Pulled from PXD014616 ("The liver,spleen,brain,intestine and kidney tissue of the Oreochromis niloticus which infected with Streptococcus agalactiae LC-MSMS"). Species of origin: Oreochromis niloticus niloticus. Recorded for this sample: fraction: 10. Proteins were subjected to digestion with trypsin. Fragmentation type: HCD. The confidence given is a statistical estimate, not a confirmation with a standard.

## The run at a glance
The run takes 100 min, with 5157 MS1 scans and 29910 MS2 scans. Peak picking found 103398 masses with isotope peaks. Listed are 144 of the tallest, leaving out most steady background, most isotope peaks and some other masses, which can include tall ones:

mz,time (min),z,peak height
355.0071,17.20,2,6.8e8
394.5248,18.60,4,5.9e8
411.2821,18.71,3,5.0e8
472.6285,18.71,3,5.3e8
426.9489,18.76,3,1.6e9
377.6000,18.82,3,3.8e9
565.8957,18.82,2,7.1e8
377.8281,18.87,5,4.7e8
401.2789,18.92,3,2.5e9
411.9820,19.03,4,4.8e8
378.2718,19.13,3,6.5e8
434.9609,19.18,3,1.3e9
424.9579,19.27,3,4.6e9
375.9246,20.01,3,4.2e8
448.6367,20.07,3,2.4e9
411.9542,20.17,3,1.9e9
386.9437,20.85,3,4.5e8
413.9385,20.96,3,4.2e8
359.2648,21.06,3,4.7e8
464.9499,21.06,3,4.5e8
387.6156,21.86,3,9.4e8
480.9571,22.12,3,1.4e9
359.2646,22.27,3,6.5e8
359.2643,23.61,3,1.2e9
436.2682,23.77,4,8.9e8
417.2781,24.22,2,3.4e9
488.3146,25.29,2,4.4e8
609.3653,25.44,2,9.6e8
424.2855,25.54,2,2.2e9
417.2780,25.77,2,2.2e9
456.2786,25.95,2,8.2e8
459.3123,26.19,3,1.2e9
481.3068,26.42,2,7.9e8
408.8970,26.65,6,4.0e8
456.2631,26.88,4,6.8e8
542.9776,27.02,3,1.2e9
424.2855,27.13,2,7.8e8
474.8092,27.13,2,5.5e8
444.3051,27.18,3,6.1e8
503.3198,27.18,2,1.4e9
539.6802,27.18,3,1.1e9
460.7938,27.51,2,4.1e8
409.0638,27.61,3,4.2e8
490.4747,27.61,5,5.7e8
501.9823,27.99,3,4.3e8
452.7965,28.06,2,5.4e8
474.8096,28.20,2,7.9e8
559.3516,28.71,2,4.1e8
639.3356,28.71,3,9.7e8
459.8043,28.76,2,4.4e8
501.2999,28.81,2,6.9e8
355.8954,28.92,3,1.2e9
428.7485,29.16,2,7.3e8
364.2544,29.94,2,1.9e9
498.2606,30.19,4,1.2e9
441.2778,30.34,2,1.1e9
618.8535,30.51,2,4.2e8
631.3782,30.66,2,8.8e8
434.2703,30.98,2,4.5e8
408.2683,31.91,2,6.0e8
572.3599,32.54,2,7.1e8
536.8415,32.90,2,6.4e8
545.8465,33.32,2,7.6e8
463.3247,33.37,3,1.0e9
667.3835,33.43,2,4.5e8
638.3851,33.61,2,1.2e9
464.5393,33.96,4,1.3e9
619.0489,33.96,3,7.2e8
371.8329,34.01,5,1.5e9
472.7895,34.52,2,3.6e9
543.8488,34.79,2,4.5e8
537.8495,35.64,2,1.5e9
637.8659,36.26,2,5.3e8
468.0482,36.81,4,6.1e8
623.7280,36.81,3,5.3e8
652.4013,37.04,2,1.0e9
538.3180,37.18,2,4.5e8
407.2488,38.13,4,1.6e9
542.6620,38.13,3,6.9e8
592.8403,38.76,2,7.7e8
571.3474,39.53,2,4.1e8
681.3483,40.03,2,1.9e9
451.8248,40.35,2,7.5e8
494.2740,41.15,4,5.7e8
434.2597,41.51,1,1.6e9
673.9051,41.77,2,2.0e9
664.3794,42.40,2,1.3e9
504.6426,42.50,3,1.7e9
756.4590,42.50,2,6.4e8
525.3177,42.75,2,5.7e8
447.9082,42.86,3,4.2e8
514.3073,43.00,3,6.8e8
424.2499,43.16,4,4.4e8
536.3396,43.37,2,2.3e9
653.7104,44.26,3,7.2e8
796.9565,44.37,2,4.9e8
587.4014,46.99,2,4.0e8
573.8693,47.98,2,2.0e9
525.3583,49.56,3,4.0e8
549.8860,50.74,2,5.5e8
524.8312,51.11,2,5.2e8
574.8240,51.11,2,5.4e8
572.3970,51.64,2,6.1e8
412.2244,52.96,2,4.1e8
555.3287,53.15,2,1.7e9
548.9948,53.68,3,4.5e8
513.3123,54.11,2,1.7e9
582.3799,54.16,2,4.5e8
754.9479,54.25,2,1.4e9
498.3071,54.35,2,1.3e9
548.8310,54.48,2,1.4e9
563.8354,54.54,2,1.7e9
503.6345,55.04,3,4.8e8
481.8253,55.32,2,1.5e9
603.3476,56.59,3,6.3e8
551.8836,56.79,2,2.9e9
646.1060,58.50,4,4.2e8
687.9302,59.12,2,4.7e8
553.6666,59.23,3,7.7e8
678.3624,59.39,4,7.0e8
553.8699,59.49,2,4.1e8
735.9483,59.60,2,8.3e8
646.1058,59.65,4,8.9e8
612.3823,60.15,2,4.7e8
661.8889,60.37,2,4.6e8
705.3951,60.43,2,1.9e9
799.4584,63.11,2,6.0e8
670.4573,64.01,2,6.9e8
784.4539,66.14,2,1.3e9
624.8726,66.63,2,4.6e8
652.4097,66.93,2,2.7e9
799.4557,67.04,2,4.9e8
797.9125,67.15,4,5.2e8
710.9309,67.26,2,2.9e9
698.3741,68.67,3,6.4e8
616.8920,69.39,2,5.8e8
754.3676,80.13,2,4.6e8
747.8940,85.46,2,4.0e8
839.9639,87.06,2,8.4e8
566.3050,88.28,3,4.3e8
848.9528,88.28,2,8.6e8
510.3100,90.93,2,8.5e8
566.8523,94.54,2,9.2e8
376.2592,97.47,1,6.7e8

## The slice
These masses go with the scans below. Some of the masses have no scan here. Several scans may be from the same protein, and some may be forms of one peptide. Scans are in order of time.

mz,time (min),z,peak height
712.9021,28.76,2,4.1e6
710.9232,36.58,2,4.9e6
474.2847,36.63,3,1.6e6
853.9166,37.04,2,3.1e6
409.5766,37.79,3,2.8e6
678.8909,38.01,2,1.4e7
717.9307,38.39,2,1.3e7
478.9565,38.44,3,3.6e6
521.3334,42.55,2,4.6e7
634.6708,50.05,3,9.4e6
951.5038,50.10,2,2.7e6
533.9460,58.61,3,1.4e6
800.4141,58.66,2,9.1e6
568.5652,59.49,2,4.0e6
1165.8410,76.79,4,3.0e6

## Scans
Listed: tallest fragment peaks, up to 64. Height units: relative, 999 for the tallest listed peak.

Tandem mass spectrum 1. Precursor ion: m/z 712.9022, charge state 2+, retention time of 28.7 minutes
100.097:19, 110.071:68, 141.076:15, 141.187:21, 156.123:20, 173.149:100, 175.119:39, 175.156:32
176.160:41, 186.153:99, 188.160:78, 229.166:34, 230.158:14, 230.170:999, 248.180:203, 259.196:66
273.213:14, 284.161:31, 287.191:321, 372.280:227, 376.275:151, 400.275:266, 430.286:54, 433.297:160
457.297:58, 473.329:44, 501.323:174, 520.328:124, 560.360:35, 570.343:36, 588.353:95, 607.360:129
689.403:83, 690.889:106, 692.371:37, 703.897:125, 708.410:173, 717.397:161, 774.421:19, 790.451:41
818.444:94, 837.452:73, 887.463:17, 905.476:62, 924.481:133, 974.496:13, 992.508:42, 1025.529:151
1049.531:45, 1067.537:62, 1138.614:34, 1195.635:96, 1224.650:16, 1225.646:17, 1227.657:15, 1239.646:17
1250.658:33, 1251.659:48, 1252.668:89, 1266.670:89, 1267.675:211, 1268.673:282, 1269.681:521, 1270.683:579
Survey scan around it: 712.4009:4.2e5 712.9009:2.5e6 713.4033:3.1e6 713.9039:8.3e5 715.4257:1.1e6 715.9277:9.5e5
Ions assigned: 376.275 y1 +K[+229.1629], 433.297 y2 +G, 520.328 y3 +S, 607.360 y4 +S, 708.410 y5 +T, 837.452 y6 +E, 924.481 y7 +S, 1025.529 y8 +T, 1138.614 y9 +L, 287.191 b1 +[+229.1629]-G, 400.275 b2 +L, 501.323 b3 +T, 588.353 b4 +S, 717.397 b5 +E, 818.444 b6 +T, 905.476 b7 +S, 992.508 b8 +S, 1049.531 b9 +G, 570.343 b4-H2O, 887.463 b7-H2O, 974.496 b8-H2O, 259.196 a1, 372.280 a2, 473.329 a3, 560.360 a4, 689.403 a5, 790.451 a6, 703.897 p-H2O^2+, 230.170 cleaved tag
Sequences that fit:
#1 [+229.1629]-GLTSETSSGK[+229.1629] (0.99)

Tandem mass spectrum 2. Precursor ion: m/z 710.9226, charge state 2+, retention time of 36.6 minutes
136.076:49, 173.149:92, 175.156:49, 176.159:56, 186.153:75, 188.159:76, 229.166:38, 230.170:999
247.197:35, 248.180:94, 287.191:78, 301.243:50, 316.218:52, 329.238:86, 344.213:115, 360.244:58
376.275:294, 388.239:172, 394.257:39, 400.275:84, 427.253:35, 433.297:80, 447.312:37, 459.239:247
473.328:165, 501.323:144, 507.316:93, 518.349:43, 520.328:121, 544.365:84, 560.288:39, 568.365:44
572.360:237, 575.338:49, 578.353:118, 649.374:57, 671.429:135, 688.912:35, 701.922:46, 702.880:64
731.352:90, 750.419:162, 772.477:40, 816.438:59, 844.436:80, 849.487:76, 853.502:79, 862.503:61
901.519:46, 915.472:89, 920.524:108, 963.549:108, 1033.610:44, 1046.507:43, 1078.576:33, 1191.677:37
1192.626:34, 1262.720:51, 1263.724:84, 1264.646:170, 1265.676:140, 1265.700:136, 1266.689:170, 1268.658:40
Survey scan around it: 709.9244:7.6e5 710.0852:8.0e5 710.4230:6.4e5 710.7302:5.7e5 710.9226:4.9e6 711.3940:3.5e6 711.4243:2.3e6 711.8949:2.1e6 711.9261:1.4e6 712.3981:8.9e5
Ions assigned: 376.275 y1 +K[+229.1629], 433.297 y2 +G, 520.328 y3 +S, 649.374 y4 +E, 750.419 y5 +T, 849.487 y6 +V, 920.524 y7 +A, 1033.610 y8 +I, 287.191 b1 +[+229.1629]-G, 388.239 b2 +T, 501.323 b3 +I, 572.360 b4 +A, 671.429 b5 +V, 772.477 b6 +T, 901.519 b7 +E, 360.244 a2, 473.328 a3, 544.365 a4, 701.922 p-H2O^2+, 230.170 cleaved tag
Sequences that fit:
#1 [+229.1629]-GTIAVTESGK[+229.1629] (0.99)
Probable co-eluting peptide: [+229.1629]-NDTGGGIAMK[+229.1629]/2 at m/z 711.39, with 459.239 b2, 507.316 y2, 560.288 b3, 578.353 y3, 731.352 b6, 844.436 b7, 862.503 y7, 915.472 b8, 963.549 y8, 1046.507 b9, 1078.576 y9

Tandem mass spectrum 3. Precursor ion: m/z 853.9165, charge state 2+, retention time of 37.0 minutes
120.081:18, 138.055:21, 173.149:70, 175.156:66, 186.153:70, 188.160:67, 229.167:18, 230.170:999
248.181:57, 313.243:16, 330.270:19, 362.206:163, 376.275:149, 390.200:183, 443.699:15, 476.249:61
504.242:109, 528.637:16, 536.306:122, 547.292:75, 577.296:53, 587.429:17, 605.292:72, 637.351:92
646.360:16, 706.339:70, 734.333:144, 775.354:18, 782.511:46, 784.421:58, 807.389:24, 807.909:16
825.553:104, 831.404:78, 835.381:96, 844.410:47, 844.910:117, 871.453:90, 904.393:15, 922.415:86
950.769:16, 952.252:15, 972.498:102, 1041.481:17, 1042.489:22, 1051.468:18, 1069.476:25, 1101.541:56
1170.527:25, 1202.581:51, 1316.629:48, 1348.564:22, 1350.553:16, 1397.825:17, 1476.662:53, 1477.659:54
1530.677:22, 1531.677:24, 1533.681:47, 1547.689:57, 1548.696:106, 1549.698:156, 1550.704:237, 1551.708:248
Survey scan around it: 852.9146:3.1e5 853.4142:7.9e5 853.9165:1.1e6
Ions assigned: 376.275 y1 +K[+229.1629], 536.306 y2 +C[+57.0215], 637.351 y3 +T, 784.421 y4 +F, 871.453 y5 +S, 972.498 y6 +T, 1101.541 y7 +E, 1202.581 y8 +T, 1316.629 y9 +N, 390.200 b1 +[+229.1629]-C[+57.0215], 504.242 b2 +N, 605.292 b3 +T, 734.333 b4 +E, 835.381 b5 +T, 922.415 b6 +S, 1069.476 b7 +F, 1170.527 b8 +T, 904.393 b6-H2O, 1051.468 b7-H2O, 362.206 a1, 476.249 a2, 577.296 a3, 706.339 a4, 807.389 a5, 1041.481 a7, 844.410 p-H2O^2+, 844.910 p-NH3^2+, 120.081 immonium F, 230.170 cleaved tag, 1042.489 a7 13C
Sequences that fit:
#1 [+229.1629]-C[+57.0215]NTETSFTC[+57.0215]K[+229.1629] as its M+1 isotope (0.99)

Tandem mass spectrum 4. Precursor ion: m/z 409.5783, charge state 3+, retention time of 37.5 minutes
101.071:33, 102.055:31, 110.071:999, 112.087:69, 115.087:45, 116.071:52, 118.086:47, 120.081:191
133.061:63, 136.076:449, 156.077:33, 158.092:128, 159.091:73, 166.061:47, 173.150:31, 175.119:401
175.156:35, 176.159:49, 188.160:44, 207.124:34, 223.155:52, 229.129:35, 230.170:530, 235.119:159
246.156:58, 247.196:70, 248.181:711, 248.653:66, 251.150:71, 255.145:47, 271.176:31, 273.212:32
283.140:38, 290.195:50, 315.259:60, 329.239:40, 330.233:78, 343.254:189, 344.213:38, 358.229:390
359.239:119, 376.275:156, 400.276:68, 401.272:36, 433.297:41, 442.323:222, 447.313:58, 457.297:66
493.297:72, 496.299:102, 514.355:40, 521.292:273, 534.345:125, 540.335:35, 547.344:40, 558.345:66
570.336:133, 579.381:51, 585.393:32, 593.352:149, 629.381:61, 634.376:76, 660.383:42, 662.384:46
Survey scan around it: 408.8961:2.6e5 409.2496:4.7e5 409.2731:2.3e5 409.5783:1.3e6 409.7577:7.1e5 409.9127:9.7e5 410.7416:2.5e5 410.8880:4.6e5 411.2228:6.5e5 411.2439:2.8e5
Ions assigned: 175.119 y1 +R, 246.156 y2 +A, 359.239 y3 +L, 496.299 y4 +H, 248.653 y4^2+, 593.352 y5 +P, 358.229 b1 +[+229.1629]-Q, 521.292 b2 +Y, 634.376 b3 +L, 158.092 y1-NH3, 229.129 y2-NH3, 330.233 a1, 493.297 a2, 207.124 internal PH-CO, 223.155 internal HL-CO, 235.119 internal PH, 251.150 internal HL, 101.071 immonium Q, 110.071 immonium H, 112.087 immonium R-NH3, 136.076 immonium Y, 230.170 cleaved tag
Sequences that fit:
#1 [+229.1629]-QYLPHLAR (0.99)

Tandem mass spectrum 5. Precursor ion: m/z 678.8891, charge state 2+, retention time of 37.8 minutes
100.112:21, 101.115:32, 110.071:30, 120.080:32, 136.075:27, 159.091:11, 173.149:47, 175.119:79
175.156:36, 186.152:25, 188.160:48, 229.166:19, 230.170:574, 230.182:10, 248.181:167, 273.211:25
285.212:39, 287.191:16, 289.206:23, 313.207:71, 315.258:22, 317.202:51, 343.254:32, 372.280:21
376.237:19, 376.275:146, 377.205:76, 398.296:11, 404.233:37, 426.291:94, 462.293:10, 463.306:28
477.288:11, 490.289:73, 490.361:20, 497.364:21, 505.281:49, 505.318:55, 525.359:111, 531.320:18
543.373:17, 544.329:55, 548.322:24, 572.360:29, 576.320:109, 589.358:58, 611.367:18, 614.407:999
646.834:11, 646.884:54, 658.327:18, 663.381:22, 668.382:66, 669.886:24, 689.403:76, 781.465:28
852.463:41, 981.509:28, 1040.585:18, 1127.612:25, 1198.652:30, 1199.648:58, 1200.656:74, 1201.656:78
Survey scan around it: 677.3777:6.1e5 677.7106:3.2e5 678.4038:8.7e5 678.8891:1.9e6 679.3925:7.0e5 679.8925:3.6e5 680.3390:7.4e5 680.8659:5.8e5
Ions assigned: 376.275 y1 +K[+229.1629], 505.318 y2 +E, 668.382 y3 +Y, 781.465 y4 +L, 1040.585 y7 +STA, 317.202 b1 +[+229.1629]-S, 404.233 b2 +S, 505.281 b3 +T, 576.320 b4 +A, 689.403 b5 +L, 852.463 b6 +Y, 981.509 b7 +E, 289.206 a1, 376.237 a2, 548.322 a4, 669.886 p-H2O^2+, 136.075 immonium Y, 230.170 cleaved tag
Sequences that fit:
#1 [+229.1629]-SSTALYEK[+229.1629] (0.99)

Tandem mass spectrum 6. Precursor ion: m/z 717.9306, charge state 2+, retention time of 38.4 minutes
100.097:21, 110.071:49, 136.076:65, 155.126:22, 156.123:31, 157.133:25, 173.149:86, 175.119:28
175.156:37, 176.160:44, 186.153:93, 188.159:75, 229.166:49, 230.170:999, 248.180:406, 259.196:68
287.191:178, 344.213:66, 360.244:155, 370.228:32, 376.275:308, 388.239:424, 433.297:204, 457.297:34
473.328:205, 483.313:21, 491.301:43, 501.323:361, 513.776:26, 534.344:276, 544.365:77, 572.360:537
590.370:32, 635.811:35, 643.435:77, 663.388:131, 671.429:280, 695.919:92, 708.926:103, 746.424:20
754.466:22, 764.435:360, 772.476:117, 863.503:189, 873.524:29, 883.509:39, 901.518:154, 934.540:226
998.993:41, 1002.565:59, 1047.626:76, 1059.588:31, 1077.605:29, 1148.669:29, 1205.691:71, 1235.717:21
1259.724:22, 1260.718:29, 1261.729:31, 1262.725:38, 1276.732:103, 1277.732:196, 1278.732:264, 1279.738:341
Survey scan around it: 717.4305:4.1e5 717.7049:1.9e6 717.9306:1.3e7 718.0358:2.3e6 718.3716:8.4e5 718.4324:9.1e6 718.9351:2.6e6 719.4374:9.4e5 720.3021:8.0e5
Ions assigned: 376.275 y1 +K[+229.1629], 433.297 y2 +G, 534.344 y3 +T, 663.388 y4 +E, 764.435 y5 +T, 863.503 y6 +V, 934.540 y7 +A, 1047.626 y8 +I, 1148.669 y9 +T, 287.191 b1 +[+229.1629]-G, 388.239 b2 +T, 501.323 b3 +I, 572.360 b4 +A, 671.429 b5 +V, 772.476 b6 +T, 901.518 b7 +E, 1002.565 b8 +T, 1059.588 b9 +G, 746.424 y5-H2O, 370.228 b2-H2O, 483.313 b3-H2O, 754.466 b6-H2O, 883.509 b7-H2O, 259.196 a1, 360.244 a2, 473.328 a3, 544.365 a4, 643.435 a5, 873.524 a7, 708.926 p-H2O^2+, 230.170 cleaved tag
Sequences that fit:
#1 [+229.1629]-GTIAVTETGK[+229.1629] (0.99)

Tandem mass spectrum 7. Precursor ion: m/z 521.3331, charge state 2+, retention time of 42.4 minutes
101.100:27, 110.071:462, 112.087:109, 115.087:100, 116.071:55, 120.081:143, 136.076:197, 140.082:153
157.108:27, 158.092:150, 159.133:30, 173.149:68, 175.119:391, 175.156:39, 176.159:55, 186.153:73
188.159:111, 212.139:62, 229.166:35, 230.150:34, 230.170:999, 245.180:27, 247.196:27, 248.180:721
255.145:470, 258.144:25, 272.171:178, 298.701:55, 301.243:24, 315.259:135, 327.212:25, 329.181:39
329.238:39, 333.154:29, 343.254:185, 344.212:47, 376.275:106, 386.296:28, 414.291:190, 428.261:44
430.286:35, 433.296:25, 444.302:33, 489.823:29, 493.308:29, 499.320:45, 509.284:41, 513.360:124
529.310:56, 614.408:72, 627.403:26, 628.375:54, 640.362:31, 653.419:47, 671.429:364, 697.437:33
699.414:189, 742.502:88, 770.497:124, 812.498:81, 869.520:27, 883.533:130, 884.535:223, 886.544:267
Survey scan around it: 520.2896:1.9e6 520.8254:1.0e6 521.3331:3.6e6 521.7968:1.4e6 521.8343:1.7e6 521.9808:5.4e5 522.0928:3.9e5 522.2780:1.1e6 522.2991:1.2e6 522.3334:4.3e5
Ions assigned: 175.119 y1 +R, 272.171 y2 +P, 428.261 y4 +GV, 529.310 y5 +T, 628.375 y6 +V, 699.414 y7 +A, 343.254 b1 +[+229.1629]-L, 414.291 b2 +A, 513.360 b3 +V, 614.408 b4 +T, 671.429 b5 +G, 770.497 b6 +V, 157.108 y1-H2O, 158.092 y1-NH3, 255.145 y2-NH3, 653.419 b5-H2O, 315.259 a1, 386.296 a2, 742.502 a6, 258.144 internal VTG, 329.181 internal AVTG, 112.087 immonium R-NH3, 230.170 cleaved tag
Sequences that fit:
#1 [+229.1629]-LAVTGVPR (0.99)

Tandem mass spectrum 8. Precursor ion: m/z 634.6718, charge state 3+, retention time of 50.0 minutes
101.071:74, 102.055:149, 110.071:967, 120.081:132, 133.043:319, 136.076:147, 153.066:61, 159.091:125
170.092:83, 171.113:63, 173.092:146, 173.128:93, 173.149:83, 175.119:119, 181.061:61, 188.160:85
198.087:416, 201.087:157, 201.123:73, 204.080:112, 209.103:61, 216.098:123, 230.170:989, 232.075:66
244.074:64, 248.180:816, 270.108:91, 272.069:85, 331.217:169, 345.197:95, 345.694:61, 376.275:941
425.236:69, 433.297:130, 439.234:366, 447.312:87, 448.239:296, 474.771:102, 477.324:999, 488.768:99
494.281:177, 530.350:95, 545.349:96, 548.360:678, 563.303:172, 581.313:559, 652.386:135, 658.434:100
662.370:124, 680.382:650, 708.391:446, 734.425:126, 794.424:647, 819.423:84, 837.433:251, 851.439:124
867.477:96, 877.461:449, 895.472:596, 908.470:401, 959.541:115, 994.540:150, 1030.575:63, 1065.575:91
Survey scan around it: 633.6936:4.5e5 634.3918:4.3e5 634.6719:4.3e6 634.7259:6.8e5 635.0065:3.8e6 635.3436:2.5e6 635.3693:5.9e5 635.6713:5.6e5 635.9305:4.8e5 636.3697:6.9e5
Ions assigned: 376.275 y1 +K[+229.1629], 477.324 y2 +T, 548.360 y3 +A, 708.391 y4 +C[+57.0215], 837.433 y5 +E, 908.470 y6 +A, 331.217 b1 +[+229.1629]-T, 494.281 b2 +Y, 581.313 b3 +S, 680.382 b4 +V, 794.424 b5 +N, 895.472 b6 +T, 994.540 b7 +V, 1065.575 b8 +A, 530.350 y3-H2O, 345.694 y4-H2O^2+, 819.423 y5-H2O, 563.303 b3-H2O, 662.370 b4-H2O, 877.461 b6-H2O, 652.386 a4, 867.477 a6, 171.113 internal VA, 173.092 internal AT, 173.128 internal TV-CO, 198.087 internal NT-H2O, 201.087 internal AE, 201.123 internal TV, 204.080 internal C[+57.0215]A-CO, 216.098 internal NT, 232.075 internal C[+57.0215]A, 102.055 immonium E, 133.043 immonium C(cam), 136.076 immonium Y, 230.170 cleaved tag
Sequences that fit:
#1 [+229.1629]-TYSVNTVAEC[+57.0215]ATK[+229.1629] (0.99)

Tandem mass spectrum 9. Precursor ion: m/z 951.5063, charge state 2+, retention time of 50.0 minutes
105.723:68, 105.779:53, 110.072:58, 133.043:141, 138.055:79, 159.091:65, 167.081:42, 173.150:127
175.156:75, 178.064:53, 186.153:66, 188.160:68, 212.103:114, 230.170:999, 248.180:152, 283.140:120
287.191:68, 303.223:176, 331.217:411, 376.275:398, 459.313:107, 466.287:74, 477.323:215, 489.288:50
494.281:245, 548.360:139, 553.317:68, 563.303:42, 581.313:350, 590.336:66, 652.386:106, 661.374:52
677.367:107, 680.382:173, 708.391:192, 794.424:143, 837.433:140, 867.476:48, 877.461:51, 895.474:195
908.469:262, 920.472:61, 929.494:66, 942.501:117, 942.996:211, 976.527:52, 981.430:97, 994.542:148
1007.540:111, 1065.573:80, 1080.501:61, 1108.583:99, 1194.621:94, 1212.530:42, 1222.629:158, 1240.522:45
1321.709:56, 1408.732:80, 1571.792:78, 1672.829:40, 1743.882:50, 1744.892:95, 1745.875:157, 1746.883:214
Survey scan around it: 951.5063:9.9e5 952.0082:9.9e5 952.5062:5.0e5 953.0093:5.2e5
The same neutral mass as scan 8, at another charge and at about the same time. The peaks in common include that scan's b7, b8, y1, y2, y3, y4, y5 and y6.
Ions assigned: 376.275 y1 +K[+229.1629], 477.323 y2 +T, 548.360 y3 +A, 708.391 y4 +C[+57.0215], 837.433 y5 +E, 908.469 y6 +A, 1007.540 y7 +V, 1108.583 y8 +T, 1222.629 y9 +N, 1321.709 y10 +V, 1408.732 y11 +S, 1571.792 y12 +Y, 331.217 b1 +[+229.1629]-T, 494.281 b2 +Y, 581.313 b3 +S, 680.382 b4 +V, 794.424 b5 +N, 895.474 b6 +T, 994.542 b7 +V, 1065.573 b8 +A, 1194.621 b9 +E, 459.313 y2-H2O, 563.303 b3-H2O, 877.461 b6-H2O, 976.527 b7-H2O, 303.223 a1, 466.287 a2, 553.317 a3, 652.386 a4, 867.476 a6, 942.501 p-H2O^2+, 942.996 p-NH3^2+, 133.043 immonium C(cam), 230.170 cleaved tag
Sequences that fit:
#1 [+229.1629]-TYSVNTVAEC[+57.0215]ATK[+229.1629] (0.99)

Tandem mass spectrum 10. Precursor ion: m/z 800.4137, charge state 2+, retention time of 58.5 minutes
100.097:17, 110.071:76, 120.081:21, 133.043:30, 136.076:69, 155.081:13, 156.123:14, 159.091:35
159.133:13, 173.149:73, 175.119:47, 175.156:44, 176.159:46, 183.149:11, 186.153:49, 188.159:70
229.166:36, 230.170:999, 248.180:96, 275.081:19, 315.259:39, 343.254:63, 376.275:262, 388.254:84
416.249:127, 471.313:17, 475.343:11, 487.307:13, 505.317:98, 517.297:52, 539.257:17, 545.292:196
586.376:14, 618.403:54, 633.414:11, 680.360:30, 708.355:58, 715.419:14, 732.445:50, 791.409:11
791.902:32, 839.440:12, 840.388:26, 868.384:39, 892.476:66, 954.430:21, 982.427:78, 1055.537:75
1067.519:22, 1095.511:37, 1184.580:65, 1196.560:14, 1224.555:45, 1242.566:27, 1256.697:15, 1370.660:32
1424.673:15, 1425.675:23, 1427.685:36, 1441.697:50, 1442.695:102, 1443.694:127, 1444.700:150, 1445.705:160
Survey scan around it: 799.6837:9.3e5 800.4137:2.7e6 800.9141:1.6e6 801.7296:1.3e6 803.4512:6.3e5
Ions assigned: 376.275 y1 +K[+229.1629], 505.317 y2 +E, 618.403 y3 +L, 732.445 y4 +N, 892.476 y5 +C[+57.0215], 1055.537 y6 +Y, 1184.580 y7 +E, 416.249 b1 +[+229.1629]-W, 545.292 b2 +E, 708.355 b3 +Y, 868.384 b4 +C[+57.0215], 982.427 b5 +N, 1095.511 b6 +L, 1224.555 b7 +E, 487.307 y2-H2O, 715.419 y4-NH3, 388.254 a1, 517.297 a2, 680.360 a3, 840.388 a4, 954.430 a5, 1067.519 a6, 1196.560 a7, 791.409 p-H2O^2+, 791.902 p-NH3^2+, 133.043 immonium C(cam), 136.076 immonium Y, 159.091 immonium W, 230.170 cleaved tag
Sequences that fit:
#1 [+229.1629]-WEYC[+57.0215]NLEK[+229.1629] (0.99)

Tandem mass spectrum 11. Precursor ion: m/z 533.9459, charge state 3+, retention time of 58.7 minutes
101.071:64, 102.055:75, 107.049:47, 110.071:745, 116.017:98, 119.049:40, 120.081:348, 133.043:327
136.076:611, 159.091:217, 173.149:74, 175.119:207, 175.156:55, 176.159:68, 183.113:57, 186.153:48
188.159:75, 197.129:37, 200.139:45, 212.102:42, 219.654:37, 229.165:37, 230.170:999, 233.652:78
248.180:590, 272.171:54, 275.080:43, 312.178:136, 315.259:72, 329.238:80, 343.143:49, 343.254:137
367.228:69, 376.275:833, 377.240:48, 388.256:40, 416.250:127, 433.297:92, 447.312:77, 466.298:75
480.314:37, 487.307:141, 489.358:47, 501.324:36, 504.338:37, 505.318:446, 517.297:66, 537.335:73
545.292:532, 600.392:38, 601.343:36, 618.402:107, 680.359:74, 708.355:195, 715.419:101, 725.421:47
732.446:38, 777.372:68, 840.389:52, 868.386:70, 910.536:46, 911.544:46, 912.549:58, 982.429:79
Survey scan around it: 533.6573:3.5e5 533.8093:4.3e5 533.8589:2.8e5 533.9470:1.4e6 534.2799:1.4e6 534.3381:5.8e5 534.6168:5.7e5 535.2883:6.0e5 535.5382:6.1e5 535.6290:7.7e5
The same neutral mass as scan 10, at another charge and at about the same time. The peaks in common include that scan's b2, b3, b4, b5, y1, y2, y3 and y4.
Ions assigned: 376.275 y1 +K[+229.1629], 505.318 y2 +E, 618.402 y3 +L, 732.446 y4 +N, 416.250 b1 +[+229.1629]-W, 545.292 b2 +E, 708.355 b3 +Y, 868.386 b4 +C[+57.0215], 982.429 b5 +N, 487.307 y2-H2O, 600.392 y3-H2O, 715.419 y4-NH3, 388.256 a1, 517.297 a2, 680.359 a3, 840.389 a4, 102.055 immonium E, 133.043 immonium C(cam), 136.076 immonium Y, 159.091 immonium W, 230.170 cleaved tag
Sequences that fit:
#1 [+229.1629]-WEYC[+57.0215]NLEK[+229.1629] (0.99)

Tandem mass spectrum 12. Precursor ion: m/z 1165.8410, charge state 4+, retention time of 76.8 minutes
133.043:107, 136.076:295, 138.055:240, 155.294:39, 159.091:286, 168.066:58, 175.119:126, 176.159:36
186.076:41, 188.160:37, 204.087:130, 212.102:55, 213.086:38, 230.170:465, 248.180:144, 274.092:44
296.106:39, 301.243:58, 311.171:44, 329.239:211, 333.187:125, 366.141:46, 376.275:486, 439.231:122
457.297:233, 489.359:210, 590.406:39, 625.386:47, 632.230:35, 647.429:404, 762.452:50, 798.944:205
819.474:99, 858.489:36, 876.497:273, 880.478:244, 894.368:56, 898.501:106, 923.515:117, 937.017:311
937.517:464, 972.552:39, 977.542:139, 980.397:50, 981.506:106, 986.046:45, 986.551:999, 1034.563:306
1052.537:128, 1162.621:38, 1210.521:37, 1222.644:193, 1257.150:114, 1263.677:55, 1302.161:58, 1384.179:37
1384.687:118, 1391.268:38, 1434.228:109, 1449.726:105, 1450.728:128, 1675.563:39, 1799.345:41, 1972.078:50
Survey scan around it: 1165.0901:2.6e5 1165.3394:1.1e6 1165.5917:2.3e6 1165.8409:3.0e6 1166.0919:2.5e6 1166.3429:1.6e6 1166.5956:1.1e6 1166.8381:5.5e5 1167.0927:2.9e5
Ions assigned: 376.275 y1 +K[+229.1629], 489.359 y2 +L, 590.406 y3 +T, 647.429 y4 +G, 762.452 y5 +D, 819.474 y6 +G, 876.497 y7 +G, 977.542 y8 +T, 1034.563 y9 +G, 1162.621 y10 +Q, 1263.677 y11 +T, 1449.726 y13 +GE, 329.239 b1 +[+229.1629]-V, 457.297 b2 +Q, 625.386 b4 +PA, 898.501 b6 +C[+57.0215]L, 798.944 b10^2+, 880.478 b11^2+ +Y, 937.017 b12^2+ +I, 1972.078 b13 +V, 986.551 b13^2+, 1302.161 b19^2+, 858.489 y7-H2O, 301.243 a1, 632.230 internal PSGTEC[+57.0215], 133.043 immonium C(cam), 136.076 immonium Y, 159.091 immonium W, 230.170 cleaved tag, 937.517 b12^2+ 13C, 1450.728 y13 13C
Sequences that fit:
#1 [+229.1629]-VQPAC[+57.0215]LPEK[+229.1629]DYIVPSGTEC[+57.0215]YVTGWGETQGTGGDGTLK[+229.1629] as its M+2 isotope (0.99)

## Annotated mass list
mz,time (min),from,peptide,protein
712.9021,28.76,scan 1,[+229.1629]-GLTSETSSGK[+229.1629],a variant or close relative of Plasminogen (A0A669BG25)
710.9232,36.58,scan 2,[+229.1629]-GTIAVTESGK[+229.1629],a variant or close relative of Plasminogen (A0A669BG25)
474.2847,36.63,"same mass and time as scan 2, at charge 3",[+229.1629]-GTIAVTESGK[+229.1629],a variant or close relative of Plasminogen (A0A669BG25)
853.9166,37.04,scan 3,[+229.1629]-C[+57.0215]NTETSFTC[+57.0215]K[+229.1629] as its M+1 isotope,Plasminogen (A0A669BG25)
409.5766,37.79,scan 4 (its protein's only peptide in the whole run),[+229.1629]-QYLPHLAR,SURF4 (rests on one peptide)
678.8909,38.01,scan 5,[+229.1629]-SSTALYEK[+229.1629],Plasminogen (A0A669BG25)
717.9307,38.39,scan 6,[+229.1629]-GTIAVTETGK[+229.1629],Plasminogen (A0A669BG25)
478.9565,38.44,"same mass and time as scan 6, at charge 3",[+229.1629]-GTIAVTETGK[+229.1629],Plasminogen (A0A669BG25)
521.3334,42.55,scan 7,[+229.1629]-LAVTGVPR,TKTL2
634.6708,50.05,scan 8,[+229.1629]-TYSVNTVAEC[+57.0215]ATK[+229.1629],Plasminogen (A0A669BG25)
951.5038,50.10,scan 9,[+229.1629]-TYSVNTVAEC[+57.0215]ATK[+229.1629],Plasminogen (A0A669BG25)
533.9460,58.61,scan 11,[+229.1629]-WEYC[+57.0215]NLEK[+229.1629],Plasminogen (A0A669BG25)
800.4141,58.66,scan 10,[+229.1629]-WEYC[+57.0215]NLEK[+229.1629],Plasminogen (A0A669BG25)
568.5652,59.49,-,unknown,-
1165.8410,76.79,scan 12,[+229.1629]-VQPAC[+57.0215]LPEK[+229.1629]DYIVPSGTEC[+57.0215]YVTGWGETQGTGGDGTLK[+229.1629] as its M+2 isotope,Plasminogen (A0A669BG25)

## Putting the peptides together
- Scans 1, 2, 3, 5, 6, 8, 9, 10, 11 and 12: 8 peptides of Plasminogen (LOC100702671, A0A669BG25) or of its close relatives.